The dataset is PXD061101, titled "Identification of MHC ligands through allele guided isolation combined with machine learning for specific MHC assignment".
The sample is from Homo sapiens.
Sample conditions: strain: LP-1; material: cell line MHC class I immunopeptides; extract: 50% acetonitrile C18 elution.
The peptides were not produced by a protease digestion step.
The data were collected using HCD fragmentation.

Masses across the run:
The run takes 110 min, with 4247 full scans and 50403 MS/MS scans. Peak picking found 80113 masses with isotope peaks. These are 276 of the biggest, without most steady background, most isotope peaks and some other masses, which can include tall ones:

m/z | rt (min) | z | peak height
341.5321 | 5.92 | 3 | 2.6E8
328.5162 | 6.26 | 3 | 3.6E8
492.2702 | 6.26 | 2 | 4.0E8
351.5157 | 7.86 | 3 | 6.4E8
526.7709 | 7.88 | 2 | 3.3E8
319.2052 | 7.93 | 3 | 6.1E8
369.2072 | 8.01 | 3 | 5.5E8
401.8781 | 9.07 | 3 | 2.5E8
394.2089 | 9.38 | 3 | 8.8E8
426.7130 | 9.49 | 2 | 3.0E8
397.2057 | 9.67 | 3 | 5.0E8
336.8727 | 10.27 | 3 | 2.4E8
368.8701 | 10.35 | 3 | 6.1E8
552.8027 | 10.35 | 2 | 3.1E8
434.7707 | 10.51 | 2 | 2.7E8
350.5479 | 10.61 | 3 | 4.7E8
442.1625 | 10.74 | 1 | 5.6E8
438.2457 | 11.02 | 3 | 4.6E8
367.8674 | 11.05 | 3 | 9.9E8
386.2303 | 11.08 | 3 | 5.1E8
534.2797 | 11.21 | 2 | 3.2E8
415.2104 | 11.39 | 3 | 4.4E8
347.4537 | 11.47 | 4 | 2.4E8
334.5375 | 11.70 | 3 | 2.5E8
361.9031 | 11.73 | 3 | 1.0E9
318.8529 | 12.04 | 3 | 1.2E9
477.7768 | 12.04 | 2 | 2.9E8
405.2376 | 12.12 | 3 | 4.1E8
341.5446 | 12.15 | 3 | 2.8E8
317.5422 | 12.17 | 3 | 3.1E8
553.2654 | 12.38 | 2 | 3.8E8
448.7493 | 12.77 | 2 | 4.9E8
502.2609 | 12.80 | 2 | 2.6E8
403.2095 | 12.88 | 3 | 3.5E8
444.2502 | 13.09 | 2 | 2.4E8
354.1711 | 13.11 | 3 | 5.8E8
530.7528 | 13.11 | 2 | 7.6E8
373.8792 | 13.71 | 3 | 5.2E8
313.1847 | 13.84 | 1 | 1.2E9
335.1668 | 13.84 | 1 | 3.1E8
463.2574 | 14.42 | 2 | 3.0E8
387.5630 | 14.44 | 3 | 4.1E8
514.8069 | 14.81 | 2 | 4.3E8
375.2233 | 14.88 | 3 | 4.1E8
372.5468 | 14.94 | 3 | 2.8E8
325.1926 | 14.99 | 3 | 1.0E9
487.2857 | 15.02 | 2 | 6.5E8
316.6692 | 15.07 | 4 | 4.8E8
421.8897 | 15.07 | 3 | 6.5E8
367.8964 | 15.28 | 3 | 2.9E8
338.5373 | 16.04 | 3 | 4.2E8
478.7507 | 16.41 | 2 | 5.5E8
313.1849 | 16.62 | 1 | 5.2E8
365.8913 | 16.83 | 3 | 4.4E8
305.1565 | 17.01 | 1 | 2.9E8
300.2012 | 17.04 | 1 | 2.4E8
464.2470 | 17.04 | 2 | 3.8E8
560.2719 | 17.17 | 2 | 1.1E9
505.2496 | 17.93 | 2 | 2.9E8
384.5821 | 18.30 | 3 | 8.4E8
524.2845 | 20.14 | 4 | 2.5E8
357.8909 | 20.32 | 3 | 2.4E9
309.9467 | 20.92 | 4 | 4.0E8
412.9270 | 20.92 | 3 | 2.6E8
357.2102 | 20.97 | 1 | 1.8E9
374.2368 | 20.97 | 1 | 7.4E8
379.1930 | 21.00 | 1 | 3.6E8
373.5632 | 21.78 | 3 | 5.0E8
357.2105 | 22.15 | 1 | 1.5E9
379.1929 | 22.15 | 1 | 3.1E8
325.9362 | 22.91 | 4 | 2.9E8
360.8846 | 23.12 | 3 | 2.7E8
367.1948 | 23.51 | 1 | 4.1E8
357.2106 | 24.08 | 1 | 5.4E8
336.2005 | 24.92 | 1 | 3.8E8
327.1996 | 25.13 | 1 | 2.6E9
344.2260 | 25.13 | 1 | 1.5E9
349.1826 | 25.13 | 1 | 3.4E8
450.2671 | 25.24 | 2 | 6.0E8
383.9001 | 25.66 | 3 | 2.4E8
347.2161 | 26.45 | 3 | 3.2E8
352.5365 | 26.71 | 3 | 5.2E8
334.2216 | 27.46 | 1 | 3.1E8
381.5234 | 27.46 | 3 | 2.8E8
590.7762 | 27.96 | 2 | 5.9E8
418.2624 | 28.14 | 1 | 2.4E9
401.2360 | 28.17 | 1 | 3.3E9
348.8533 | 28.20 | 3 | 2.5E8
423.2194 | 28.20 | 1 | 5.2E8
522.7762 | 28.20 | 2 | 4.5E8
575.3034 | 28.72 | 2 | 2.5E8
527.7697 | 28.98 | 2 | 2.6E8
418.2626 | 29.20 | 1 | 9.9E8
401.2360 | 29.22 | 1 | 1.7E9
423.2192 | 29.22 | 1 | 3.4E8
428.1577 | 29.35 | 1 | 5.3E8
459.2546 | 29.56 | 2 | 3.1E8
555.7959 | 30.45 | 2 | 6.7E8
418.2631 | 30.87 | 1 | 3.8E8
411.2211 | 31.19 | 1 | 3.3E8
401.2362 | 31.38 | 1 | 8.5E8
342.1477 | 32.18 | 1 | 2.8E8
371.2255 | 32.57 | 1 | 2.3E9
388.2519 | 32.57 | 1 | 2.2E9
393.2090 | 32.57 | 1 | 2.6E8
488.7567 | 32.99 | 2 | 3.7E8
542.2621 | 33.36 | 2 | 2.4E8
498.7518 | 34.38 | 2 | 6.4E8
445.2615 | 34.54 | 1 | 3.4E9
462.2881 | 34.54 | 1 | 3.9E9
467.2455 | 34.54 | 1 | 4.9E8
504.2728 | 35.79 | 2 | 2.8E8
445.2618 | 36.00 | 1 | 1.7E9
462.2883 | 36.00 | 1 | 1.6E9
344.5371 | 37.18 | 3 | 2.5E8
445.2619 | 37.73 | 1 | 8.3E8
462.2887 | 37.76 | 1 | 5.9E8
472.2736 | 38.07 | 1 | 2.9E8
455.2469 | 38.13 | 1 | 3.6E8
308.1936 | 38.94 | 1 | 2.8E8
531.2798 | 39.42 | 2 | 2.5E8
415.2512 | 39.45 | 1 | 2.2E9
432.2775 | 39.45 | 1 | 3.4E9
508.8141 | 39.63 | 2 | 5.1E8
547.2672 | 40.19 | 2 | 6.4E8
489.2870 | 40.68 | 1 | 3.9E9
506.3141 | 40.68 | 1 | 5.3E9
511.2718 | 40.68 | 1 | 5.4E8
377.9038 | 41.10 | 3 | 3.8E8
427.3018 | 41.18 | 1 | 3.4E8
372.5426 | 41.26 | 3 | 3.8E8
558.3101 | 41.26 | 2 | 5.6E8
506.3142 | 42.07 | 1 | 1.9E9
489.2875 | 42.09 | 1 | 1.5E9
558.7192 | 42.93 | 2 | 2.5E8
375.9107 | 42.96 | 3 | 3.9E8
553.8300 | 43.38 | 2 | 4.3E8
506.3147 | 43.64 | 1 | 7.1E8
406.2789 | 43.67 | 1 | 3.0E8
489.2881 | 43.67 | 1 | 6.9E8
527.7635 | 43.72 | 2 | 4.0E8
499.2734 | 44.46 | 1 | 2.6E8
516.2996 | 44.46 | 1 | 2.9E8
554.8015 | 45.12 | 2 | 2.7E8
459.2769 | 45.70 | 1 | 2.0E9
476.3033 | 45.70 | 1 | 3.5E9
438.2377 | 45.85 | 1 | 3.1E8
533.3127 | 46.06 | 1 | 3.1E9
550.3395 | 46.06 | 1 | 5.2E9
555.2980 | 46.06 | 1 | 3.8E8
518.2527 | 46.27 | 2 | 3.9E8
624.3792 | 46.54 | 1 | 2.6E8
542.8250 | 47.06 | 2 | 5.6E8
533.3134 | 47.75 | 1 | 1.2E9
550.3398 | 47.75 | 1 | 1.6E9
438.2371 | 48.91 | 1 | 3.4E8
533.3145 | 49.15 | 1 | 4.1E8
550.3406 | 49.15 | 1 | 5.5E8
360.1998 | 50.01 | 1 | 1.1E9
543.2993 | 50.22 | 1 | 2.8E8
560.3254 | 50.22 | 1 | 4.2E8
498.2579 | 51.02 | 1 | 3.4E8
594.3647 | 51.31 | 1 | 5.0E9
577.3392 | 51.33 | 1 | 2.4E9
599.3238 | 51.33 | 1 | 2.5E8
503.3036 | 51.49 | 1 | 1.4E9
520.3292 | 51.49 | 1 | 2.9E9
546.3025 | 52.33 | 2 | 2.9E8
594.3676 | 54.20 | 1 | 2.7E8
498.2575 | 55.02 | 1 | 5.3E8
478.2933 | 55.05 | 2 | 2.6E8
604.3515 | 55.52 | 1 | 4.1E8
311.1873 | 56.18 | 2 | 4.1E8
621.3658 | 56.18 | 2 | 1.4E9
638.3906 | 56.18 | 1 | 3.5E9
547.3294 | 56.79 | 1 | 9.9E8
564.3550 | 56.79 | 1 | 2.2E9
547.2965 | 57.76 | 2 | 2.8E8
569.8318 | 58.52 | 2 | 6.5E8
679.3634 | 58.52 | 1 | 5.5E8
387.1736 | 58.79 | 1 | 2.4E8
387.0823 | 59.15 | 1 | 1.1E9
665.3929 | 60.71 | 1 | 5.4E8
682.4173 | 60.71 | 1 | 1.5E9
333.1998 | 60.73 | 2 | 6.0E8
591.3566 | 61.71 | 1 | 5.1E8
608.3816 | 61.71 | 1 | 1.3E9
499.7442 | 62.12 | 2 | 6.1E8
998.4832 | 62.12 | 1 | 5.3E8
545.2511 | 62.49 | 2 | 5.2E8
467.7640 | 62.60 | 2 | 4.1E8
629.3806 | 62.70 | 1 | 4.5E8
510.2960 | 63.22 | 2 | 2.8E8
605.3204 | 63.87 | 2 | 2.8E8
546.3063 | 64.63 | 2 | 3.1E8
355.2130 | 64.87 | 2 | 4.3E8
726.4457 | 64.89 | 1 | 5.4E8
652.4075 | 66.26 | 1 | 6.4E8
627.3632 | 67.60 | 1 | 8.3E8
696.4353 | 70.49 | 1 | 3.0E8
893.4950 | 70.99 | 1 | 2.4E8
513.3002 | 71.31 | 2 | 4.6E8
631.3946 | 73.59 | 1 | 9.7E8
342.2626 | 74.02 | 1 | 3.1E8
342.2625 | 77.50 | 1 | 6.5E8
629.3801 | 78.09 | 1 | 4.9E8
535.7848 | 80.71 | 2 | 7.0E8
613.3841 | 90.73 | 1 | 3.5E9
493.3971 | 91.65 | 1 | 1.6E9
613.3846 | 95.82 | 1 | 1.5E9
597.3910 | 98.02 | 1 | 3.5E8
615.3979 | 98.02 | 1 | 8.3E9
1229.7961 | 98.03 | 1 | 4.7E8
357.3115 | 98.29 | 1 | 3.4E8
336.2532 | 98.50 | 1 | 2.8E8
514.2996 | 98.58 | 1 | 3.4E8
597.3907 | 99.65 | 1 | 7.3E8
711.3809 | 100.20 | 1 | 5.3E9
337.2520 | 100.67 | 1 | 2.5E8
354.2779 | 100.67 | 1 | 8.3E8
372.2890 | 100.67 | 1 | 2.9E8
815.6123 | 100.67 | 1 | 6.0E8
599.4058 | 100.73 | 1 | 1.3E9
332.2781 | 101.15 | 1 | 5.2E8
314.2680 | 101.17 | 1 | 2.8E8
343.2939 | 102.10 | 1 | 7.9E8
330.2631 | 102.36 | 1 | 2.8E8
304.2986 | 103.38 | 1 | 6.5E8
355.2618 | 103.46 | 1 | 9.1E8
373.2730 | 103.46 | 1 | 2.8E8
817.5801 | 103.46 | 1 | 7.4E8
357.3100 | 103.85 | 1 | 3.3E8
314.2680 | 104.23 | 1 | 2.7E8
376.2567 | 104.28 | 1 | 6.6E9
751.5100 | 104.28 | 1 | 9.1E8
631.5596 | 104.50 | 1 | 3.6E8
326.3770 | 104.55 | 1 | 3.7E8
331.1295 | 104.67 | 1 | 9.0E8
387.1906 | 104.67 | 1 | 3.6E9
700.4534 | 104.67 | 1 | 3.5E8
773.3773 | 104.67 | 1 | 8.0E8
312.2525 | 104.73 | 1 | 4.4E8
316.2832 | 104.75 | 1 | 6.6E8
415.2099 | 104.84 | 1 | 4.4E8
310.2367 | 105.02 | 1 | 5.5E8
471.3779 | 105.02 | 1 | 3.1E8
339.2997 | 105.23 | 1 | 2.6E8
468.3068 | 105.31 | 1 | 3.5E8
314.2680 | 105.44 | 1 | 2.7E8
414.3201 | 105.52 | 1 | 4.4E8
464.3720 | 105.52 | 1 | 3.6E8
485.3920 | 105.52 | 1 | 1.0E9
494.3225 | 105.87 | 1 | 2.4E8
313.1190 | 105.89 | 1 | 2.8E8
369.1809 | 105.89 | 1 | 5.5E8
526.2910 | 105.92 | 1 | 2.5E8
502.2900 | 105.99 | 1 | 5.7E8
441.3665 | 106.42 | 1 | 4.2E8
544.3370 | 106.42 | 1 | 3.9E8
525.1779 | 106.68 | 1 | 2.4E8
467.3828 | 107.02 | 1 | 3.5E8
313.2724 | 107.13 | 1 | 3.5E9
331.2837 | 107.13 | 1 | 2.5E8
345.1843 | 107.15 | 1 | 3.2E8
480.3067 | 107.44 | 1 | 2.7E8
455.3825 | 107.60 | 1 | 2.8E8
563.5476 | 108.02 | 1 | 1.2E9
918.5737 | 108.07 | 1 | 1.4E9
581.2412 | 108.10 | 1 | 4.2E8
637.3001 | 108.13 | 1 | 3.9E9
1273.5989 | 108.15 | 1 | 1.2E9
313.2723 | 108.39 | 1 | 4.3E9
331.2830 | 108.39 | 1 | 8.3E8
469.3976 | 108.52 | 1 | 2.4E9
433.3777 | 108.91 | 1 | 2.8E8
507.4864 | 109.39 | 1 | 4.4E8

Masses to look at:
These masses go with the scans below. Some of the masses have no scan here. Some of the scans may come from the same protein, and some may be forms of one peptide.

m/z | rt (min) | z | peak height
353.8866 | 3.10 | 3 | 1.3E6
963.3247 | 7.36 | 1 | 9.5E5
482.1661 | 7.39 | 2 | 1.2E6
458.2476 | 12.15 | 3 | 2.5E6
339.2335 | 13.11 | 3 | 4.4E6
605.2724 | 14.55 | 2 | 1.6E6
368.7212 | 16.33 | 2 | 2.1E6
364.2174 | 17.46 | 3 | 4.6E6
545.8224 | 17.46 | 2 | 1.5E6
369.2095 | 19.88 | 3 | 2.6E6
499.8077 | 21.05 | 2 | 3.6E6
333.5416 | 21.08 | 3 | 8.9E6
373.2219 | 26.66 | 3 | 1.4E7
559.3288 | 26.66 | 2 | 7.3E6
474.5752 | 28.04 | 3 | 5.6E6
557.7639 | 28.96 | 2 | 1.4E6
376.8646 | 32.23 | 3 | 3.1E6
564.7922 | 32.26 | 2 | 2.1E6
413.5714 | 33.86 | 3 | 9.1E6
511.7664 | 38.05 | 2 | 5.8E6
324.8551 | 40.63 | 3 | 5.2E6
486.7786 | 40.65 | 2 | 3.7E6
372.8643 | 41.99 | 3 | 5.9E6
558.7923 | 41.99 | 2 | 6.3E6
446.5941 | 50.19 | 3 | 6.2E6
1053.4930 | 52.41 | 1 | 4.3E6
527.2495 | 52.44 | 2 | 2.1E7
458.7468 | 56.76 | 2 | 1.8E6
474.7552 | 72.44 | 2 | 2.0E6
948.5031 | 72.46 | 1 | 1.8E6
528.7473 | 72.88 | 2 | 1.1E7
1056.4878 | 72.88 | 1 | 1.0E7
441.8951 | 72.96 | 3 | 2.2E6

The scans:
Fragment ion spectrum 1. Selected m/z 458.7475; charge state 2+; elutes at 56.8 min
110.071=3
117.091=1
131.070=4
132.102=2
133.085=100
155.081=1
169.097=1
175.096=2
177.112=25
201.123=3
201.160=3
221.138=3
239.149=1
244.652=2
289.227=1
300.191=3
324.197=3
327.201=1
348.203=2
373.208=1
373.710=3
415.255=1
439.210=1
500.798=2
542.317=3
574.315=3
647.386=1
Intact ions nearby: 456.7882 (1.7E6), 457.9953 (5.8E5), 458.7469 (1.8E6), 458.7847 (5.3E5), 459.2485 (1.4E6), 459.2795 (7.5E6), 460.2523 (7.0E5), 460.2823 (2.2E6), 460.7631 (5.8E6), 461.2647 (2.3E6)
What each peak is: 132.102: y1 +L | 300.191: y3 +PA | 647.386: y6 +PLH | 324.197: y6++ | 155.081: a2 | 110.071: H immonium
Peptide call: [-17.0265]-QASPLHPAL 0.90
Protein: Glycosylated lysosomal membrane protein (GLMP, Q8WWB7)

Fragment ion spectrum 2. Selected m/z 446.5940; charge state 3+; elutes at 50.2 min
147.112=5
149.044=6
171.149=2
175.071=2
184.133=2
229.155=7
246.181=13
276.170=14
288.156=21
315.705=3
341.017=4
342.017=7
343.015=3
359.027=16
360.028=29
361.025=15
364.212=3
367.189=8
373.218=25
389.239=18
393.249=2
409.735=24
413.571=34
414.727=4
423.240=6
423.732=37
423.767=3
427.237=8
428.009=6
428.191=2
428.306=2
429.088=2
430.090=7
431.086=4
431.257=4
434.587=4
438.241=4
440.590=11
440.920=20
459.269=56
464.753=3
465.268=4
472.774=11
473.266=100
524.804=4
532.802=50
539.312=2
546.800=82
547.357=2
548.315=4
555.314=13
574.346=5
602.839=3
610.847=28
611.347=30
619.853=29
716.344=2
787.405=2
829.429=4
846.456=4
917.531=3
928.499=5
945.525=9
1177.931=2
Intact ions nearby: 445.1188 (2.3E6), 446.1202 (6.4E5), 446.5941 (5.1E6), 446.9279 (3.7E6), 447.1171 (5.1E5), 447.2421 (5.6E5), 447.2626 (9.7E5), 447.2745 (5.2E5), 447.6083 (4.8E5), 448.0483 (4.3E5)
What each peak is: 246.181: y2 +KV | 393.249: y3 +F | 288.156: b4++ | 367.189: b6++ +AS | 846.456: b7 +L | 423.732: b7++ | 945.525: b8 +V | 473.266: b8++ | 546.800: b9++ +F | 610.847: b10++ +K | 229.155: y2-NH3 | 716.344: b6-NH3 | 829.429: b7-NH3 | 414.727: b7-H2O++ | 928.499: b8-NH3 | 464.753: b8-NH3++ | 917.531: a8 | 440.590: precursor-H2O+++ | 440.920: precursor-NH3+++ | 276.170: internal-FK | 611.347: b10++ iso1
Peptide call: RFRDASLVFKV 0.99
Protein: ATP-binding cassette sub-family E member 1 (ABCE1, P61221)

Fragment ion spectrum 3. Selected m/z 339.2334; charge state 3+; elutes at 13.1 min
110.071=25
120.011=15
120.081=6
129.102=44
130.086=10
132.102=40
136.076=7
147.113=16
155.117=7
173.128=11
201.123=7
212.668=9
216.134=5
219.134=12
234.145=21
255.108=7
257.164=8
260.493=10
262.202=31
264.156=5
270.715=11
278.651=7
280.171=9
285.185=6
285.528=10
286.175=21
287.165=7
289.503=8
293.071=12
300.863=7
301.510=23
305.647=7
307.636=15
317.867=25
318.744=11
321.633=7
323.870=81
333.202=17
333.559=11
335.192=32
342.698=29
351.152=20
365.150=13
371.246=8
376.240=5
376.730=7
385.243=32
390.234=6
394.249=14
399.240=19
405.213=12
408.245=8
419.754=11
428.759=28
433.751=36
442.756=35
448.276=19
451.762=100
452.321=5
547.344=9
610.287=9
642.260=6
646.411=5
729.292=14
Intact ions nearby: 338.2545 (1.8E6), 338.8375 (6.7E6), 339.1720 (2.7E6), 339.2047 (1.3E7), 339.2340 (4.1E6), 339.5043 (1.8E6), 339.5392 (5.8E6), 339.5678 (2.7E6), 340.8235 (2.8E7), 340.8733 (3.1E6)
What each peak is: 147.113: y1 +K | 234.145: y2 +S | 335.192: y3 +T | 448.276: y4 +I | 547.344: y5 +V | 646.411: y6 +V | 129.102: y1-H2O | 130.086: y1-NH3 | 216.134: y2-H2O | 452.321: b4-NH3 | 333.559: precursor-NH3+++
Peptide call: KLKVVITSK 0.90
Protein: 1,4-alpha-glucan-branching enzyme (GBE1, Q04446)

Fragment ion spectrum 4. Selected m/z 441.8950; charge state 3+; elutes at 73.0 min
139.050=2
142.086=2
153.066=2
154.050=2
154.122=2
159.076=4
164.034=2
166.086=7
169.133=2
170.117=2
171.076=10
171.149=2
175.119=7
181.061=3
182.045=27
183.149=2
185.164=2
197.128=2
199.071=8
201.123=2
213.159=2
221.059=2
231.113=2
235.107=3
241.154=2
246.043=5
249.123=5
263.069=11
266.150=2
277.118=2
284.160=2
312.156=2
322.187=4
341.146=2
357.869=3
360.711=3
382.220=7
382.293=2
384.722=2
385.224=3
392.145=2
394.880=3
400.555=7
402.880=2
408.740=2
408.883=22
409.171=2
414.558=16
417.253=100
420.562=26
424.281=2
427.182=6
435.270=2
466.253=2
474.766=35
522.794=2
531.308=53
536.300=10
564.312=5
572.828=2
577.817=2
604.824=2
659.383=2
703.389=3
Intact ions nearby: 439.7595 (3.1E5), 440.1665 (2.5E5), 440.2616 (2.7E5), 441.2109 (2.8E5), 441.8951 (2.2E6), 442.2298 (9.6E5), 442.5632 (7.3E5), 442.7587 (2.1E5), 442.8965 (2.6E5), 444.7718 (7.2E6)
What each peak is: 175.119: y1 +R | 322.187: y2 +F | 435.270: y3 +I | 564.312: y4 +E | 360.711: y5++ +R | 417.253: y6++ +I | 474.766: y7++ +D | 531.308: y8++ +L | 604.824: y9++ +M[+15.9949] | 263.069: b2 +DM[+15.9949] | 703.389: y5-NH3 | 408.740: y6-NH3++ | 466.253: y7-NH3++ | 522.794: y8-NH3++ | 572.828: y9-CH4SO++ | 199.071: b2-CH4SO | 312.156: b3-CH4SO | 427.182: b4-CH4SO | 420.562: precursor-CH4SO+++
Peptide call: DM[+15.9949]LDIREIFR 0.99
Protein: Annexin A6 (ANXA6, P08133)

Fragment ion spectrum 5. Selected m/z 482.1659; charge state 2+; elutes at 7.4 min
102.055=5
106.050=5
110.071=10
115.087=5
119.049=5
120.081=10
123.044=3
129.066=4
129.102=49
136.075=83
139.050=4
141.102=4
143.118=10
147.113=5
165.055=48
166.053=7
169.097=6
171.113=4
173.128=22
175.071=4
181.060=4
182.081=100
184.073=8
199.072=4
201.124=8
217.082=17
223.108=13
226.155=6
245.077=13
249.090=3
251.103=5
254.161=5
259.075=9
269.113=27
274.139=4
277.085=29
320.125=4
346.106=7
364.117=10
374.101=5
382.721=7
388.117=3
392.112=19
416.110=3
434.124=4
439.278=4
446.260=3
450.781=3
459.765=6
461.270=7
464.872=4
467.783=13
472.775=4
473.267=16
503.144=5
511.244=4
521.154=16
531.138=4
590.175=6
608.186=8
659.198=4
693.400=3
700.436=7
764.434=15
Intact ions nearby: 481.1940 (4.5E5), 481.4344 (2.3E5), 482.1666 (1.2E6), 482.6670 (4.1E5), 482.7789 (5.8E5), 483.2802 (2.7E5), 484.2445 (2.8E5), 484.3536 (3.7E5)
What each peak is: 182.081: y1 +Y | 269.113: y2 +S | 245.077: b2 +DE | 392.112: b3 +M[+15.9949] | 521.154: b4 +E | 608.186: b5 +S | 251.103: y2-H2O | 374.101: b3-H2O | 503.144: b4-H2O | 590.175: b5-H2O | 217.082: a2 | 364.117: a3 | 175.071: internal-SS | 249.090: internal-EM[+15.9949]-CO | 259.075: internal-EM[+15.9949]-H2O | 277.085: internal-EM[+15.9949] | 102.055: E immonium | 136.075: Y immonium
Peptide call: DEM[+15.9949]ESSSY 0.99
Protein: PHD finger protein 6 (PHF6, Q8IWS0)

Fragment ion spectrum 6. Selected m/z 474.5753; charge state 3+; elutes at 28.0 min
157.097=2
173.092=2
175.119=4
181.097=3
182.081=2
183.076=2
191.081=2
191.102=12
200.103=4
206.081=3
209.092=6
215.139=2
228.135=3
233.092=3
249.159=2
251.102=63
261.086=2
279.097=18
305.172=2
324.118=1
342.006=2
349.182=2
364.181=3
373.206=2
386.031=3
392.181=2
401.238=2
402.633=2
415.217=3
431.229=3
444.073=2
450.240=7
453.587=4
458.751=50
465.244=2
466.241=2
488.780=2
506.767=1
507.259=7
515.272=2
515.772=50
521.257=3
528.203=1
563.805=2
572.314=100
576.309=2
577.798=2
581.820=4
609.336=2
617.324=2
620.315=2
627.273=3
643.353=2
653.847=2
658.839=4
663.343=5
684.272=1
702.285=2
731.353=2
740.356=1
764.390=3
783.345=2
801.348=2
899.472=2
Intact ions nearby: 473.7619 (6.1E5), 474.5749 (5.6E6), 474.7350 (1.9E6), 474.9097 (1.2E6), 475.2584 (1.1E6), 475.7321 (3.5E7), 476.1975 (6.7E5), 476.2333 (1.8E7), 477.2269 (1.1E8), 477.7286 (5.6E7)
What each peak is: 175.119: y1 +R | 349.182: y3 +SS | 576.309: y6 +GGI | 663.343: y7 +S | 458.751: y9++ +PR | 515.772: y10++ +N | 572.314: y11++ +L | 653.847: y12++ +Y | 279.097: b2 +DY | 392.181: b3 +L | 899.472: y9-NH3 | 450.240: y9-NH3++ | 506.767: y10-H2O++ | 507.259: y10-NH3++ | 563.805: y11-NH3++ | 261.086: b2-H2O | 251.102: a2 | 228.135: internal-LN
Peptide call: DYLNPRSGGISSR 0.99
Protein: Cyclin-T1 (CCNT1, O60563)

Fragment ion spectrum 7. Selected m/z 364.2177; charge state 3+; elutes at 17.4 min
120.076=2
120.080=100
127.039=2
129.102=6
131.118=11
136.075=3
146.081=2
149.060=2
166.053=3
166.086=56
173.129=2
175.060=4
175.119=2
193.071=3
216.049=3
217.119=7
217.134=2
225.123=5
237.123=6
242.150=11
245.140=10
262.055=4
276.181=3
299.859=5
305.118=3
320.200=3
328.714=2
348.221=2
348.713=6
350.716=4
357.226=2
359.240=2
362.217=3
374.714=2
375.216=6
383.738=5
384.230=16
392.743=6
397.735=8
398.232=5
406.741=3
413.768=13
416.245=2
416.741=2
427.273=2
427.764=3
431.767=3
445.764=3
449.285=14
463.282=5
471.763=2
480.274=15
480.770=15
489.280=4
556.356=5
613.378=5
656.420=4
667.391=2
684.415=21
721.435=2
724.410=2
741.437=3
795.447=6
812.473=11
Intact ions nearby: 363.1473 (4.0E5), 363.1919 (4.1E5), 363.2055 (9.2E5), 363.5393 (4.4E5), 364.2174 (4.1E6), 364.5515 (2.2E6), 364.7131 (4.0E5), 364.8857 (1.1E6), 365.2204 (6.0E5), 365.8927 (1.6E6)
What each peak is: 166.086: y1 +F | 237.123: y2 +A | 721.435: y6 | 489.280: y8++ +QQ | 242.150: b2 +IQ | 427.764: b7++ | 463.282: b8++ +A | 416.245: y7-H2O++ | 416.741: y7-NH3++ | 480.274: y8-H2O++ | 480.770: y8-NH3++ | 225.123: b2-NH3 | 357.226: internal-RTV | 120.080: F immonium
Peptide call: IQQKRTVAF 0.98
Protein: WASH complex subunit 3 (WASHC3, Q9Y3C0)

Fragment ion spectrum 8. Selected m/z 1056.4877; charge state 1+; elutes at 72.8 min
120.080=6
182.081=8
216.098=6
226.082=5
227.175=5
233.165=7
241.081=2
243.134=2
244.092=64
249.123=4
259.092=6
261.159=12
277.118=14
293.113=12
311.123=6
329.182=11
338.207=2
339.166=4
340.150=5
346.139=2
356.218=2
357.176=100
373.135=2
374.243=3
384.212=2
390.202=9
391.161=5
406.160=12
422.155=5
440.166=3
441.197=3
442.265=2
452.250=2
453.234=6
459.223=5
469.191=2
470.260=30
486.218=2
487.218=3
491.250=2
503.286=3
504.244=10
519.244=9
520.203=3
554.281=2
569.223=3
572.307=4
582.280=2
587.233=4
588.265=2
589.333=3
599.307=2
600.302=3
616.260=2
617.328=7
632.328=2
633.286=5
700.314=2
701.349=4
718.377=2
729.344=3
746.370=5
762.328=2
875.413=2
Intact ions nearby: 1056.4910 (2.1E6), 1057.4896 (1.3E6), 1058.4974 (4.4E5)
What each peak is: 182.081: y1 +Y | 311.123: y2 +E | 440.166: y3 +E | 587.233: y4 +F | 700.314: y5 +L | 244.092: b2 +NE | 357.176: b3 +I | 470.260: b4 +L | 617.328: b5 +F | 746.370: b6 +E | 875.413: b7 +E | 293.113: y2-H2O | 422.155: y3-H2O | 569.223: y4-H2O | 452.250: b4-H2O | 453.234: b4-NH3 | 600.302: b5-NH3 | 729.344: b6-NH3 | 216.098: a2 | 329.182: a3 | 442.265: a4 | 589.333: a5 | 718.377: a6 | 227.175: internal-IL | 233.165: internal-LF-CO | 241.081: internal-EE-H2O | 243.134: internal-EI | 249.123: internal-FE-CO | 259.092: internal-EE | 261.159: internal-LF | 277.118: internal-FE | 338.207: internal-EIL-H2O | 356.218: internal-EIL | 374.243: internal-ILF | 390.202: internal-LFE | 406.160: internal-FEE | 503.286: internal-EILF | 519.244: internal-LFEE | 120.080: F immonium
Peptide call: NEILFEEY 0.99
Protein: Actin-related protein 6 (ACTR6, Q9GZN1)

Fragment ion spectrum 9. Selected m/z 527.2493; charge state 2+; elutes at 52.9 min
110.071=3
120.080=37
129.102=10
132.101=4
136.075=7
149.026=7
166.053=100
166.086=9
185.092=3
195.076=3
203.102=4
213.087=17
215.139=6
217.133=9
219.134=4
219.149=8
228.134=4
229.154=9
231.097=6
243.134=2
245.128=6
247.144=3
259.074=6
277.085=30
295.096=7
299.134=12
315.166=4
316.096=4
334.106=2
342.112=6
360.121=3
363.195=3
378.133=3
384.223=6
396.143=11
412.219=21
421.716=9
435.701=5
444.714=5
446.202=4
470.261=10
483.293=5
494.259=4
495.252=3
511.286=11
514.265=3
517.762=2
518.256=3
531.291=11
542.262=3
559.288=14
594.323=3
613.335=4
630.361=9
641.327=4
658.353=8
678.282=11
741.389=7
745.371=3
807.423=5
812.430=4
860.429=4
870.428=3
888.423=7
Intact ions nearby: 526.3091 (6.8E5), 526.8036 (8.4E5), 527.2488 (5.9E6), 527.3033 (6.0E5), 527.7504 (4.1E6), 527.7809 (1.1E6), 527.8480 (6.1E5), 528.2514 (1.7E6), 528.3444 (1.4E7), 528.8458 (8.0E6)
What each peak is: 166.053: y1 +M[+15.9949] | 295.096: y2 +E | 396.143: y3 +T | 245.128: b2 +FP | 446.202: b4 +SN | 559.288: b5 +L | 658.353: b6 +V | 231.097: y2-CH4SO | 277.085: y2-H2O | 378.133: y3-H2O | 745.371: y7-CH4SO | 542.262: b5-NH3 | 641.327: b6-NH3 | 741.389: b7-H2O | 870.428: b8-H2O | 217.133: a2 | 531.291: a5 | 630.361: a6 | 495.252: precursor-CH4SO++ | 185.092: internal-PS | 228.134: internal-NL | 299.134: internal-PSN | 315.166: internal-SNL | 412.219: internal-PSNL | 511.286: internal-PSNLV | 120.080: F immonium
Peptide call: FPSNLVTEM[+15.9949] 0.99
Protein: Solute carrier family 38 member 10 (SLC38A10, Q9HBR0)

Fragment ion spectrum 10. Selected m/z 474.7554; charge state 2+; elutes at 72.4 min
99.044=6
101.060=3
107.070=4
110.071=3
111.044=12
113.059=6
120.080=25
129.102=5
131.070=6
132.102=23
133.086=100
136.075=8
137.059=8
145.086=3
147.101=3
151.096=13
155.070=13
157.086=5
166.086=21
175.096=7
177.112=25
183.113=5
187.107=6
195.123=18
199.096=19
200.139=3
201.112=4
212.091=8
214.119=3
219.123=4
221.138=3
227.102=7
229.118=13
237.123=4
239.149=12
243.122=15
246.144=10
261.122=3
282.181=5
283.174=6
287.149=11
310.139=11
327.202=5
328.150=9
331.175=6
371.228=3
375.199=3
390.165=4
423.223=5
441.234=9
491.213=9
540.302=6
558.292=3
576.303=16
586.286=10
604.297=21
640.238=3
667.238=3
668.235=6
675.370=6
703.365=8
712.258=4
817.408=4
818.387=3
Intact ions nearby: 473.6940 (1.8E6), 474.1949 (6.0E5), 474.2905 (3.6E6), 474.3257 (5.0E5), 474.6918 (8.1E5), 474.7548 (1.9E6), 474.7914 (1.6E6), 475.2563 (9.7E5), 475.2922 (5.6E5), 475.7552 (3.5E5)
What each peak is: 132.102: y1 +L | 246.144: y2 +N | 261.122: b2 +YP | 390.165: b3 +E | 491.213: b4 +T | 604.297: b5 +L | 703.365: b6 +V | 817.408: b7 +N | 229.118: y2-NH3 | 327.202: y3-H2O | 586.286: b5-H2O | 576.303: a5 | 675.370: a6 | 136.075: Y immonium
Peptide call: YPETLVNL 0.99
Protein: Coatomer subunit epsilon (COPE, O14579)

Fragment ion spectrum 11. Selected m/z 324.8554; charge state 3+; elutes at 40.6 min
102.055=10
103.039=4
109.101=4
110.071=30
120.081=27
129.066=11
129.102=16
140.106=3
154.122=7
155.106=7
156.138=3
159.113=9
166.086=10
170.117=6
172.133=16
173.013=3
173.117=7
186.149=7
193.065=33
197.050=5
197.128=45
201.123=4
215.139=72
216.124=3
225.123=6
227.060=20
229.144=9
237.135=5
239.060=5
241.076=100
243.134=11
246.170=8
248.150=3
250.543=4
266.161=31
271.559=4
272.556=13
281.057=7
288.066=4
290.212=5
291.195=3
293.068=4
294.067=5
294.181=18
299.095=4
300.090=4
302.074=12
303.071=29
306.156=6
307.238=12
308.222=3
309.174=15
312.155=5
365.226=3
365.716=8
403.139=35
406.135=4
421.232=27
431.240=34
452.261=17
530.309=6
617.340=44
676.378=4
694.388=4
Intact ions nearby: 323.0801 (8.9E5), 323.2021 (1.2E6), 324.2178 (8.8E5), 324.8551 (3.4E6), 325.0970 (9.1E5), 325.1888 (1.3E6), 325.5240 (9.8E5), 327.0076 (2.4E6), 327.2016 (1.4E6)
What each peak is: 166.086: y1 +F | 294.181: y2 +K | 431.240: y3 +H | 216.124: y3++ | 530.309: y4 +V | 617.340: y5 +S | 309.174: y5++ | 365.716: y6++ +I | 243.134: b2 +IE | 421.232: y7-H2O++ | 225.123: b2-H2O | 215.139: a2 | 452.261: internal-SVHK | 102.055: E immonium | 110.071: H immonium | 120.081: F immonium
Peptide call: IEISVHKF 0.99
Protein: Retinoblastoma-associated protein (RB1, P06400)

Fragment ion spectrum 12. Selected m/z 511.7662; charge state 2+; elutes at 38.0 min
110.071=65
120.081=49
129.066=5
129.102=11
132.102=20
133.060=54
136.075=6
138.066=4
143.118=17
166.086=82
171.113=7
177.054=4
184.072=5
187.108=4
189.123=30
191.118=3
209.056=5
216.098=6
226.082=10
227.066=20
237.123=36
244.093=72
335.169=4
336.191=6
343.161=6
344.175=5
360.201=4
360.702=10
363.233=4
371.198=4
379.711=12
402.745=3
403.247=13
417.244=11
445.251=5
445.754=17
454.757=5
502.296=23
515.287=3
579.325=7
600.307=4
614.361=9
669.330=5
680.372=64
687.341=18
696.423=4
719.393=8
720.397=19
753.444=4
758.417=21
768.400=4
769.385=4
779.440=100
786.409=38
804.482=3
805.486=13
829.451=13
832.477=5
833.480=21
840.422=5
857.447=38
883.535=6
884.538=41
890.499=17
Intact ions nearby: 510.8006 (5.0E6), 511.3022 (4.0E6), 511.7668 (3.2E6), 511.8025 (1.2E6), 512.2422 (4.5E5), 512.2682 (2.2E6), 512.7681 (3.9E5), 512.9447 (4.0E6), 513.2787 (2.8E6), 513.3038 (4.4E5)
What each peak is: 166.086: y1 +F | 237.123: y2 +A | 336.191: y3 +V | 579.325: y5 +RS | 680.372: y6 +T | 779.440: y7 +V | 244.093: b2 +DQ | 343.161: b3 +V | 600.307: b5 +TR | 687.341: b6 +S | 344.175: b6++ | 786.409: b7 +V | 857.447: b8 +A | 445.251: y8-H2O++ | 226.082: b2-H2O | 227.066: b2-NH3 | 669.330: b6-H2O | 335.169: b6-H2O++ | 768.400: b7-H2O | 769.385: b7-NH3 | 840.422: b8-NH3 | 216.098: a2 | 758.417: a7 | 829.451: a8 | 143.118: internal-VA-CO | 171.113: internal-VA | 187.108: internal-SV | 120.081: F immonium
Peptide call: DQVTRSVAF 0.99
Protein: Kynurenine formamidase (AFMID, Q63HM1)

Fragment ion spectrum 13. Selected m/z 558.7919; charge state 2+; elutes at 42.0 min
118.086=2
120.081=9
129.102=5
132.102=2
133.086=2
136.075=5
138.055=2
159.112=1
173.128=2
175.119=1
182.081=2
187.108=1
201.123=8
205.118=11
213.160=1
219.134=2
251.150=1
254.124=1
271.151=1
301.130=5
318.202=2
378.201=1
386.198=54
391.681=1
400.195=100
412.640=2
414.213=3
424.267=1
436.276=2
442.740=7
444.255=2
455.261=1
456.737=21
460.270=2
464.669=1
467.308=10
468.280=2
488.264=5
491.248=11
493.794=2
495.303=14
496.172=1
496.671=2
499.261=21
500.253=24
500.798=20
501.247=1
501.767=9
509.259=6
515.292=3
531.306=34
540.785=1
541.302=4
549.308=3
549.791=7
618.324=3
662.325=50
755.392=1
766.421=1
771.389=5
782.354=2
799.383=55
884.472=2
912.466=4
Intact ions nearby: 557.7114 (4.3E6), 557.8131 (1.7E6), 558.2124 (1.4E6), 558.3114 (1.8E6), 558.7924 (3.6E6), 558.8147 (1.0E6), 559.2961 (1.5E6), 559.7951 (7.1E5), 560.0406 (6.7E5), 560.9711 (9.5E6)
What each peak is: 118.086: y1 +V | 205.118: y2 +S | 318.202: y3 +I | 455.261: y4 +H | 618.324: y5 +Y | 501.767: y8++ +RLD | 271.151: b2 +NR | 499.261: b4 +LD | 662.325: b5 +Y | 799.383: b6 +H | 400.195: b6++ | 912.466: b7 +I | 456.737: b7++ | 500.253: b8++ +S | 187.108: y2-H2O | 254.124: b2-NH3 | 782.354: b6-NH3 | 391.681: b6-NH3++ | 491.248: b8-H2O++ | 771.389: a6 | 884.472: a7 | 549.791: precursor-H2O++ | 173.128: internal-IS-CO | 201.123: internal-IS | 251.150: internal-HI | 301.130: internal-YH | 414.213: internal-YHI | 501.247: internal-YHIS | 136.075: Y immonium
Peptide call: NRLDYHISV 0.99
Protein: ATP synthase peripheral stalk subunit b, mitochondrial (ATP5PB, P24539)

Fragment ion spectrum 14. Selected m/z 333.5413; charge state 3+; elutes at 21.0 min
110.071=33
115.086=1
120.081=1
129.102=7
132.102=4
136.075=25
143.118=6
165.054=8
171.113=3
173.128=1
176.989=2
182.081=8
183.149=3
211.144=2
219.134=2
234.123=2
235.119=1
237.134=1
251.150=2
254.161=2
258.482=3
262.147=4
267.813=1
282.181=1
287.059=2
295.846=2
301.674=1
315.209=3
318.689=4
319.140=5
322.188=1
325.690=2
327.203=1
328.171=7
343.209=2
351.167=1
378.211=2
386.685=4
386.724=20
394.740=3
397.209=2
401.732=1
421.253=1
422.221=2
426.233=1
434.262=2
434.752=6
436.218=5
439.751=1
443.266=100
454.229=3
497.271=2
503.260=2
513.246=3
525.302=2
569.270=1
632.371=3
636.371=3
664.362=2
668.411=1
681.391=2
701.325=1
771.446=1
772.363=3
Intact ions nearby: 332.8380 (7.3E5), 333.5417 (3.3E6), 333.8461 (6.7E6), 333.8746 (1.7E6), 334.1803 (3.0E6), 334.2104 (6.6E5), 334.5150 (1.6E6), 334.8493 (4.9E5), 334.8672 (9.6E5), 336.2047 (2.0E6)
What each peak is: 132.102: y1 +L | 219.134: y2 +S | 632.371: y6 | 394.740: y7++ +R | 443.266: y8++ +P | 295.846: y8+++ | 211.144: b2 +IP | 434.262: b8++ | 771.446: y7-NH3 | 434.752: y8-NH3++ | 183.149: a2 | 343.209: internal-VRS
Peptide call: IPRTGVRSL 0.98
Protein: Protein ABHD18 (ABHD18, Q0P651)

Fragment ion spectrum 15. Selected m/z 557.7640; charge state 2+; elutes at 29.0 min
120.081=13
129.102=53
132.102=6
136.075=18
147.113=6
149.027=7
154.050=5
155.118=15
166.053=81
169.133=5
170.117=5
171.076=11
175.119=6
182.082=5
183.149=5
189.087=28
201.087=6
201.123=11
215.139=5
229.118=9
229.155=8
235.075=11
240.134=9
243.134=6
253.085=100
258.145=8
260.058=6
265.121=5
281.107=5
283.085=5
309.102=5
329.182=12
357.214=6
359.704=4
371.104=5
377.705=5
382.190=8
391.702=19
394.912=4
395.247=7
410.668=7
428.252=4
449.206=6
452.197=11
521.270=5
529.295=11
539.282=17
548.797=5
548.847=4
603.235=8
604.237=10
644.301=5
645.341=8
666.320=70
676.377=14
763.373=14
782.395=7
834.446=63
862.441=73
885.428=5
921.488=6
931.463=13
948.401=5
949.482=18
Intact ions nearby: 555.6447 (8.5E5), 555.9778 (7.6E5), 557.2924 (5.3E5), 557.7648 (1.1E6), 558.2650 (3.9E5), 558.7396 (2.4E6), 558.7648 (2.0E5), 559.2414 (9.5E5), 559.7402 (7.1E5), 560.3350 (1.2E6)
What each peak is: 166.053: y1 +M[+15.9949] | 253.085: y2 +S | 449.206: y4 +PV | 666.320: b6 | 763.373: b7 +P | 382.190: b7++ | 862.441: b8 +V | 949.482: b9 +S | 189.087: y2-CH4SO | 235.075: y2-H2O | 931.463: b9-H2O | 834.446: a8
Peptide call: [-17.0265]-QPVRSDPVSM[+15.9949] 0.90
Protein: BCAS3 microtubule associated cell migration factor (BCAS3, Q9H6U6)

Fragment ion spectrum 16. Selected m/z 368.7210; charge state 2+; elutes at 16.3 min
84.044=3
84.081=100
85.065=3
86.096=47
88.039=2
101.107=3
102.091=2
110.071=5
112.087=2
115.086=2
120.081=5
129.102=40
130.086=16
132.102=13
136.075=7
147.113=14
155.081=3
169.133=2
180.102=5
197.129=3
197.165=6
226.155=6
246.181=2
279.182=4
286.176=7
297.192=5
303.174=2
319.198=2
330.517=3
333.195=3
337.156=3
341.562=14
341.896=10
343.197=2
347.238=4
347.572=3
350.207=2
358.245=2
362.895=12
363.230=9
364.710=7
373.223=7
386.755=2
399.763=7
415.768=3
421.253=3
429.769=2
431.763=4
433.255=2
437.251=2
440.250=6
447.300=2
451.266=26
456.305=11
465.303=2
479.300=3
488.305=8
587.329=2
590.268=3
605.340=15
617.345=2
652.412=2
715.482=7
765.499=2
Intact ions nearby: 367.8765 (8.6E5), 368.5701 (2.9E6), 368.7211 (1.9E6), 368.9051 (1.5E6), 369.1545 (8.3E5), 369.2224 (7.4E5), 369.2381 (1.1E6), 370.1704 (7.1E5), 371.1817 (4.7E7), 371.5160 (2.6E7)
What each peak is: 132.102: y1 +L | 286.176: y3 +PG | 343.197: y4 +G | 440.250: y5 +P | 226.155: b2 +KP | 297.192: b3 +A | 451.266: b5 +PG | 605.340: b7 +PG | 303.174: b7++ | 279.182: b3-H2O | 433.255: b5-H2O | 587.329: b7-H2O | 101.107: a1 | 84.081: K-NH3 immonium | 86.096: L/I immonium
Peptide call: KPAPGPGL 0.75 or KPAGPPGI 0.10
Another sequence also explains some of the peaks.
Protein: Solute carrier family 38 member 10 (SLC38A10, Q9HBR0), if the peptide is right

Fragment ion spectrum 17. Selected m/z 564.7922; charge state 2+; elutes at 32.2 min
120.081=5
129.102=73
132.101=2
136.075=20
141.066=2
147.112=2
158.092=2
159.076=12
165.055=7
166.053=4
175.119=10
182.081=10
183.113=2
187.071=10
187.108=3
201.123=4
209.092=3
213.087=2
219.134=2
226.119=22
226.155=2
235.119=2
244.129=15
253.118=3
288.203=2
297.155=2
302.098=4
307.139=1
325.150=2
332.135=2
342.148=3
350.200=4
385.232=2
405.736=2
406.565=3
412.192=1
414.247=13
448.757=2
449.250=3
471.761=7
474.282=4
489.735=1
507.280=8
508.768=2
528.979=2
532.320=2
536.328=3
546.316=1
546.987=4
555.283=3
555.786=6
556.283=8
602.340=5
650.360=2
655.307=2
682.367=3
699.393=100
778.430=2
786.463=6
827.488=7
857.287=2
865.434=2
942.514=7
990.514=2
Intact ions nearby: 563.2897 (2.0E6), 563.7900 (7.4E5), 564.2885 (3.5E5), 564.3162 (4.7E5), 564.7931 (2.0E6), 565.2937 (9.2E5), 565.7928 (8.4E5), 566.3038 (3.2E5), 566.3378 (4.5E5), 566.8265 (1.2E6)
What each peak is: 175.119: y1 +R | 288.203: y2 +L | 474.282: y3 +W | 602.340: y4 +Q | 699.393: y5 +P | 350.200: y5++ | 827.488: y6 +K | 414.247: y6++ | 942.514: y7 +D | 471.761: y7++ | 507.280: y8++ +A | 187.071: b2 +DA | 302.098: b3 +D | 655.307: b6 +KPQ | 158.092: y1-NH3 | 682.367: y5-NH3 | 405.736: y6-NH3++ | 412.192: b7-H2O++ | 159.076: a2 | 555.786: precursor-H2O++ | 556.283: precursor-NH3++ | 226.119: internal-PQ | 226.155: internal-KP | 244.129: internal-DK
Peptide call: DADKPQWLR 0.99
Protein: Protein MON2 homolog (MON2, Q7Z3U7)

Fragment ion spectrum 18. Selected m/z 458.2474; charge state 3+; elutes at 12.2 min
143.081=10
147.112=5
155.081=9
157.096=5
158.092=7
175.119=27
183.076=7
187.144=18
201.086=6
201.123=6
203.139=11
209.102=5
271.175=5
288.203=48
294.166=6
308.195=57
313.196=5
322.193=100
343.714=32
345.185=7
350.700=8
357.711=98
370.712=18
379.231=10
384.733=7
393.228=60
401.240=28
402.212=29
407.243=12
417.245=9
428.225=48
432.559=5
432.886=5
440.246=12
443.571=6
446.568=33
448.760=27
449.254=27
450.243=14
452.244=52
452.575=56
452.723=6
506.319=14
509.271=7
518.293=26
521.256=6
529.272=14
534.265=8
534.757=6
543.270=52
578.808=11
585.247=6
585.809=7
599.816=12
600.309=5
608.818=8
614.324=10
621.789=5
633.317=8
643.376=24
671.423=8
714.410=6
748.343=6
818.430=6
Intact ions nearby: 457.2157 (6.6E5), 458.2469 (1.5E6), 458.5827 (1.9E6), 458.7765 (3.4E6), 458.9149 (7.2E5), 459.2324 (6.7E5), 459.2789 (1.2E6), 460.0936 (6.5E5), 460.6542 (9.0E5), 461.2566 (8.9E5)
What each peak is: 175.119: y1 +R | 288.203: y2 +L | 417.245: y3 +E | 518.293: y4 +T | 633.317: y5 +D | 748.343: y6 +D | 452.723: y7++ +R | 509.271: y8++ +L | 313.196: b5++ | 370.712: b6++ +D | 428.225: b7++ +D | 543.270: b9++ +TE | 599.816: b10++ +L | 158.092: y1-NH3 | 271.175: y2-NH3 | 578.808: y9-NH3++ | 614.324: y10-NH3++ | 183.076: b2-NH3 | 534.265: b9-H2O++ | 534.757: b9-NH3++ | 452.244: precursor-H2O+++ | 452.575: precursor-NH3+++
Peptide call: QARLRDDTELR 0.99
Protein: Fumarylacetoacetase (FAH, P16930)

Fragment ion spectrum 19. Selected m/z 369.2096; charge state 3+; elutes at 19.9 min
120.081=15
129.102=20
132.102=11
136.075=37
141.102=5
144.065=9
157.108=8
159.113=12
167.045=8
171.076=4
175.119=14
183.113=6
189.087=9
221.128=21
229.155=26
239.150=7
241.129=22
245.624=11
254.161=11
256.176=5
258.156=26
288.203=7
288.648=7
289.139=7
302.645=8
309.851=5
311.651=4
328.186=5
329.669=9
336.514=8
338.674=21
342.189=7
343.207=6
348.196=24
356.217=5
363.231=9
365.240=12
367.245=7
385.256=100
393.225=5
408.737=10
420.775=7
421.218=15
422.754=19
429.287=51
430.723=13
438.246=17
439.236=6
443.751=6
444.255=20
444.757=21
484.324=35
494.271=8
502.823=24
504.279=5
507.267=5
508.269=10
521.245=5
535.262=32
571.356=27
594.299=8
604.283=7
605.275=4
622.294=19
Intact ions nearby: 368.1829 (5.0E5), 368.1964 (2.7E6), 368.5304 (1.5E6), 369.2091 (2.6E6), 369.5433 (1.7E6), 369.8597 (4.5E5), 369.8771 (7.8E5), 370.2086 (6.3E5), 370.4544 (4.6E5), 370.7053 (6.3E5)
What each peak is: 132.102: y1 +L | 229.155: y2 +P | 385.256: y3 +R | 484.324: y4 +V | 571.356: y5 +S | 343.207: y6++ +N | 258.156: b2 +TR | 421.218: b3 +Y | 535.262: b4 +N | 622.294: b5 +S | 311.651: b5++ | 439.236: b7++ +VR | 367.245: y3-H2O | 494.271: y8-NH3++ | 241.129: b2-NH3 | 604.283: b5-H2O | 302.645: b5-H2O++ | 430.723: b7-NH3++ | 393.225: a3 | 507.267: a4 | 594.299: a5 | 254.161: internal-RP | 256.176: internal-VR | 521.245: internal-RYNS | 136.075: Y immonium
Peptide call: TRYNSVRPL 0.99
Protein: E3 ubiquitin-protein ligase COP1 (COP1, Q8NHY2)

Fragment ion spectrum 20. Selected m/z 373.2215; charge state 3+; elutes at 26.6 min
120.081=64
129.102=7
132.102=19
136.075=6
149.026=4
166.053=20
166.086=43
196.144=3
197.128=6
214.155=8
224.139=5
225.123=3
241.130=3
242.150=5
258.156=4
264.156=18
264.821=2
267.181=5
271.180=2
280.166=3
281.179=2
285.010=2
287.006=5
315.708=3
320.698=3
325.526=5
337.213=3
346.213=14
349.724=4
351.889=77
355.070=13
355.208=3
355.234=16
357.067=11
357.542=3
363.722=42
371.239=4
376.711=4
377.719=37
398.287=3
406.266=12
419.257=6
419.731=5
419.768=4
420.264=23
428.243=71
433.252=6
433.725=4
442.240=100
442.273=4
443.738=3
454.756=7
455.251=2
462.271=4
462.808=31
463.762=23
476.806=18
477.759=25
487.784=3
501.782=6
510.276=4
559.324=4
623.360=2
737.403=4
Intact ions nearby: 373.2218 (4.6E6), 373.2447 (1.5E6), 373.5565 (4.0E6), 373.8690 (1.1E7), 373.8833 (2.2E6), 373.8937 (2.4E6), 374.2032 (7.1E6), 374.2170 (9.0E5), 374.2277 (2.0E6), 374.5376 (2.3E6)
What each peak is: 166.053: y1 +M[+15.9949] | 258.156: b2 +TR | 371.239: b3 +L | 442.273: b4 +A | 363.722: b6++ +QR | 420.264: b7++ +L | 476.806: b8++ +I | 241.130: b2-NH3 | 355.208: b6-NH3++ | 351.889: precursor-CH4SO+++ | 559.324: precursor++
Peptide call: TRLAQRLIM[+15.9949] 0.90
Protein: Sterol regulatory element-binding protein cleavage-activating protein (SCAP, Q12770)

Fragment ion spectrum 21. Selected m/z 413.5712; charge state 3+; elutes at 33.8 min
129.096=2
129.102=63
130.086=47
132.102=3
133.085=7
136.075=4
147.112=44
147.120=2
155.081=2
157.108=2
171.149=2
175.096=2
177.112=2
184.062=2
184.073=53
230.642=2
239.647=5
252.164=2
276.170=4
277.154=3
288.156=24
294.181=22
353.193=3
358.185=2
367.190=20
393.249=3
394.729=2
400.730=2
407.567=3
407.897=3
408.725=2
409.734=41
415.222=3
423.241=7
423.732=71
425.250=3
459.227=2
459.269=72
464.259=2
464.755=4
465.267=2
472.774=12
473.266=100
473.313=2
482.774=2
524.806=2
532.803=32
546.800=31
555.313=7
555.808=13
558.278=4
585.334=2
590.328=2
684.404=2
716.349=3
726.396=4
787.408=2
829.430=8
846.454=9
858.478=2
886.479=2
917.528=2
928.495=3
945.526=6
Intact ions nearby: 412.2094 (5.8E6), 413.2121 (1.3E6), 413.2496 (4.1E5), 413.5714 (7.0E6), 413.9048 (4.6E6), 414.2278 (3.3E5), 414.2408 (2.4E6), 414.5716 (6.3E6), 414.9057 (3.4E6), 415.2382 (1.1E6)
Against scan 2, this peptide measures about 99.07 Da lighter. Shared peaks include scan 2's b4++, b6++, b7, b7++, b8, b8++ and b9++. Moved by the same mass: that scan's y2 to 147.112 (y1 here), y3 to 294.181 (y2 here).
What each peak is: 147.112: y1 +K | 294.181: y2 +F | 393.249: y3 +V | 230.642: b3++ +RFR | 288.156: b4++ +D | 367.190: b6++ +AS | 846.454: b7 +L | 423.732: b7++ | 945.526: b8 +V | 473.266: b8++ | 546.800: b9++ +F | 129.102: y1-H2O | 130.086: y1-NH3 | 276.170: y2-H2O | 277.154: y2-NH3 | 532.803: y9-H2O++ | 558.278: b4-NH3 | 716.349: b6-NH3 | 358.185: b6-H2O++ | 829.430: b7-NH3 | 415.222: b7-NH3++ | 928.495: b8-NH3 | 464.259: b8-H2O++ | 464.755: b8-NH3++ | 917.528: a8 | 407.567: precursor-H2O+++ | 407.897: precursor-NH3+++
Peptide call: RFRDASLVFK 0.99
Protein: ATP-binding cassette sub-family E member 1 (ABCE1, P61221)

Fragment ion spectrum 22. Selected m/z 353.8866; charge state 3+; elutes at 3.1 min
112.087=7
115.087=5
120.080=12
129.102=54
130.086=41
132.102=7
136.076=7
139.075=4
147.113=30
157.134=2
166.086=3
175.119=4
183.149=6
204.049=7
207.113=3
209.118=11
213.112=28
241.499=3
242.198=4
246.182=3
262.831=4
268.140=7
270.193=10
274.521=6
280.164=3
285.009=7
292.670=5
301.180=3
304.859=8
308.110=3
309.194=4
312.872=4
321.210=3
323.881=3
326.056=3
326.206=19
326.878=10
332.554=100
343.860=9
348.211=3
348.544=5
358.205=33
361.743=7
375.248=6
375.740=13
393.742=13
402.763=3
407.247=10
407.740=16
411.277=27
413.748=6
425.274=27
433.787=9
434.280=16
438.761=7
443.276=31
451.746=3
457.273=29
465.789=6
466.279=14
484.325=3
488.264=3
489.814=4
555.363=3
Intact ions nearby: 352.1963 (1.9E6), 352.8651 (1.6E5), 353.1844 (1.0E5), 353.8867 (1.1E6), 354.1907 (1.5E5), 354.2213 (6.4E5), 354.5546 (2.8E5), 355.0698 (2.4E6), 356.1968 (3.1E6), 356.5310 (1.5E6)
What each peak is: 147.113: y1 +K | 246.182: y2 +V | 270.193: b2 +RL | 209.118: b3++ +M[+15.9949] | 488.264: b4 +A | 358.205: b6++ +AR | 407.740: b7++ +V | 457.273: b8++ +V | 129.102: y1-H2O | 130.086: y1-NH3 | 484.325: y4-NH3 | 555.363: y5-NH3 | 242.198: a2 | 332.554: precursor-CH4SO+++ | 348.211: precursor-NH3+++ | 112.087: R-NH3 immonium
Peptide call: RLM[+15.9949]AARVVK 0.99
Protein: ATP-binding cassette sub-family E member 1 (ABCE1, P61221)

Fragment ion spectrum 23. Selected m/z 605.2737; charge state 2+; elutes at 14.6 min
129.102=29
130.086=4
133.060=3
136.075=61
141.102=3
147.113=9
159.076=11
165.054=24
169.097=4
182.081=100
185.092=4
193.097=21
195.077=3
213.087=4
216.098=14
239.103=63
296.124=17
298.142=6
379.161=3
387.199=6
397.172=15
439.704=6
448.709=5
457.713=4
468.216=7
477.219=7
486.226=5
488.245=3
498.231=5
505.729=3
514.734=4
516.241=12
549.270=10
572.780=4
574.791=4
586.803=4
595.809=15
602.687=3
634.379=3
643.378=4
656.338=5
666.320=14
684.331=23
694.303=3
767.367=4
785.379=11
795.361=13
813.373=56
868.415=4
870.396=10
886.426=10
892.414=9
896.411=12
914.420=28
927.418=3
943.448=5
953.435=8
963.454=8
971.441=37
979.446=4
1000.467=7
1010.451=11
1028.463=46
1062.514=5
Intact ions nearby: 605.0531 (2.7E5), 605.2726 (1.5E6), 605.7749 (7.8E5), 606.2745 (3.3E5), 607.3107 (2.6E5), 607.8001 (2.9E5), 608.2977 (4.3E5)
What each peak is: 182.081: y1 +Y | 239.103: y2 +G | 296.124: y3 +G | 397.172: y4 +T | 694.303: y7 +PAE | 979.446: y9 +RE | 387.199: b3 +ETR | 516.241: b4 +E | 684.331: b6 +PA | 813.373: b7 +E | 914.420: b8 +T | 457.713: b8++ | 971.441: b9 +G | 486.226: b9++ | 1028.463: b10 +G | 514.734: b10++ | 379.161: y4-H2O | 213.087: b2-H2O | 498.231: b4-H2O | 298.142: b5-H2O++ | 666.320: b6-H2O | 795.361: b7-H2O | 896.411: b8-H2O | 448.709: b8-H2O++ | 953.435: b9-H2O | 477.219: b9-H2O++ | 1010.451: b10-H2O | 505.729: b10-H2O++ | 488.245: a4 | 656.338: a6 | 785.379: a7 | 886.426: a8 | 943.448: a9 | 1000.467: a10 | 141.102: internal-PA-CO | 159.076: internal-TG | 169.097: internal-PA | 216.098: internal-TGG | 136.075: Y immonium
Peptide call: ETREPAETGGY 0.99
Protein: Zinc finger protein 428 (ZNF428, Q96B54)

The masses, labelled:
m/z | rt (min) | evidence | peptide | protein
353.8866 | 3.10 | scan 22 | RLM[+15.9949]AARVVK | ABCE1
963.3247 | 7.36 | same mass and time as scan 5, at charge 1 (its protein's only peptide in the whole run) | DEM[+15.9949]ESSSY | PHF6 (rests on one peptide)
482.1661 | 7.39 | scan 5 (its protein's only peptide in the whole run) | DEM[+15.9949]ESSSY | PHF6 (rests on one peptide)
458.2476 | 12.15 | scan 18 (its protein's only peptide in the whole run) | QARLRDDTELR | FAH (rests on one peptide)
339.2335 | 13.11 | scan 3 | KLKVVITSK | GBE1
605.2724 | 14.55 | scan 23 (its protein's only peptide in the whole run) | ETREPAETGGY | ZNF428 (rests on one peptide)
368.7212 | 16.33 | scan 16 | KPAPGPGL (uncertain) | SLC38A10, if the peptide is right
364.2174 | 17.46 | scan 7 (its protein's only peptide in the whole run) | IQQKRTVAF | WASHC3 (rests on one peptide)
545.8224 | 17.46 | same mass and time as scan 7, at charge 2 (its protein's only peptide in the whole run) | IQQKRTVAF | WASHC3 (rests on one peptide)
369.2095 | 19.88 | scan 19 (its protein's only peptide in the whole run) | TRYNSVRPL | COP1 (rests on one peptide)
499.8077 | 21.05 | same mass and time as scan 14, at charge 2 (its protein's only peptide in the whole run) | IPRTGVRSL | ABHD18 (rests on one peptide)
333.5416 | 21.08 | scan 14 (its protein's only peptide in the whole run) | IPRTGVRSL | ABHD18 (rests on one peptide)
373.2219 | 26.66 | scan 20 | TRLAQRLIM[+15.9949] | SCAP
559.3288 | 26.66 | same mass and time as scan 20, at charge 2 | TRLAQRLIM[+15.9949] | SCAP
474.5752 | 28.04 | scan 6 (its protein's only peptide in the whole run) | DYLNPRSGGISSR | CCNT1 (rests on one peptide)
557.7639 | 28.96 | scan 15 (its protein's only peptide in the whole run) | [-17.0265]-QPVRSDPVSM[+15.9949] | BCAS3 (rests on one peptide)
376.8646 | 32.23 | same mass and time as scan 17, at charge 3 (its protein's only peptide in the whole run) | DADKPQWLR | MON2 (rests on one peptide)
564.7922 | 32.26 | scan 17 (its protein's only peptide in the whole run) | DADKPQWLR | MON2 (rests on one peptide)
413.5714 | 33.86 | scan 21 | RFRDASLVFK | ABCE1
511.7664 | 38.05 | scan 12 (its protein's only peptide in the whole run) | DQVTRSVAF | AFMID (rests on one peptide)
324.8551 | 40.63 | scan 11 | IEISVHKF | RB1
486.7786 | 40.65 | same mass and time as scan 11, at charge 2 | IEISVHKF | RB1
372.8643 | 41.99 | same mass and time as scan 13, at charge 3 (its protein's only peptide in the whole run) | NRLDYHISV | ATP5PB (rests on one peptide)
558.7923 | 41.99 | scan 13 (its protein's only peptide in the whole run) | NRLDYHISV | ATP5PB (rests on one peptide)
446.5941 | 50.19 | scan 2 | RFRDASLVFKV | ABCE1
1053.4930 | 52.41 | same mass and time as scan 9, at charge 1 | FPSNLVTEM[+15.9949] | SLC38A10
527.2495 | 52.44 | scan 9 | FPSNLVTEM[+15.9949] | SLC38A10
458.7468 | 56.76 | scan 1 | [-17.0265]-QASPLHPAL | GLMP
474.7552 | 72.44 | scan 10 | YPETLVNL | COPE
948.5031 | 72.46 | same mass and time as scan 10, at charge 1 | YPETLVNL | COPE
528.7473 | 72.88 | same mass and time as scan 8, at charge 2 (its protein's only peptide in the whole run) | NEILFEEY | ACTR6 (rests on one peptide)
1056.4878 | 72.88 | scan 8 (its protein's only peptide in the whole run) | NEILFEEY | ACTR6 (rests on one peptide)
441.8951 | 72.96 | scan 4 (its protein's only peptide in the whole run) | DM[+15.9949]LDIREIFR | ANXA6 (rests on one peptide)

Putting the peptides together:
- Scans 2, 21 and 22: 3 peptides of ATP-binding cassette sub-family E member 1 (ABCE1, P61221). These scans cover residues 323-333 and 497-505 of its 599 residues.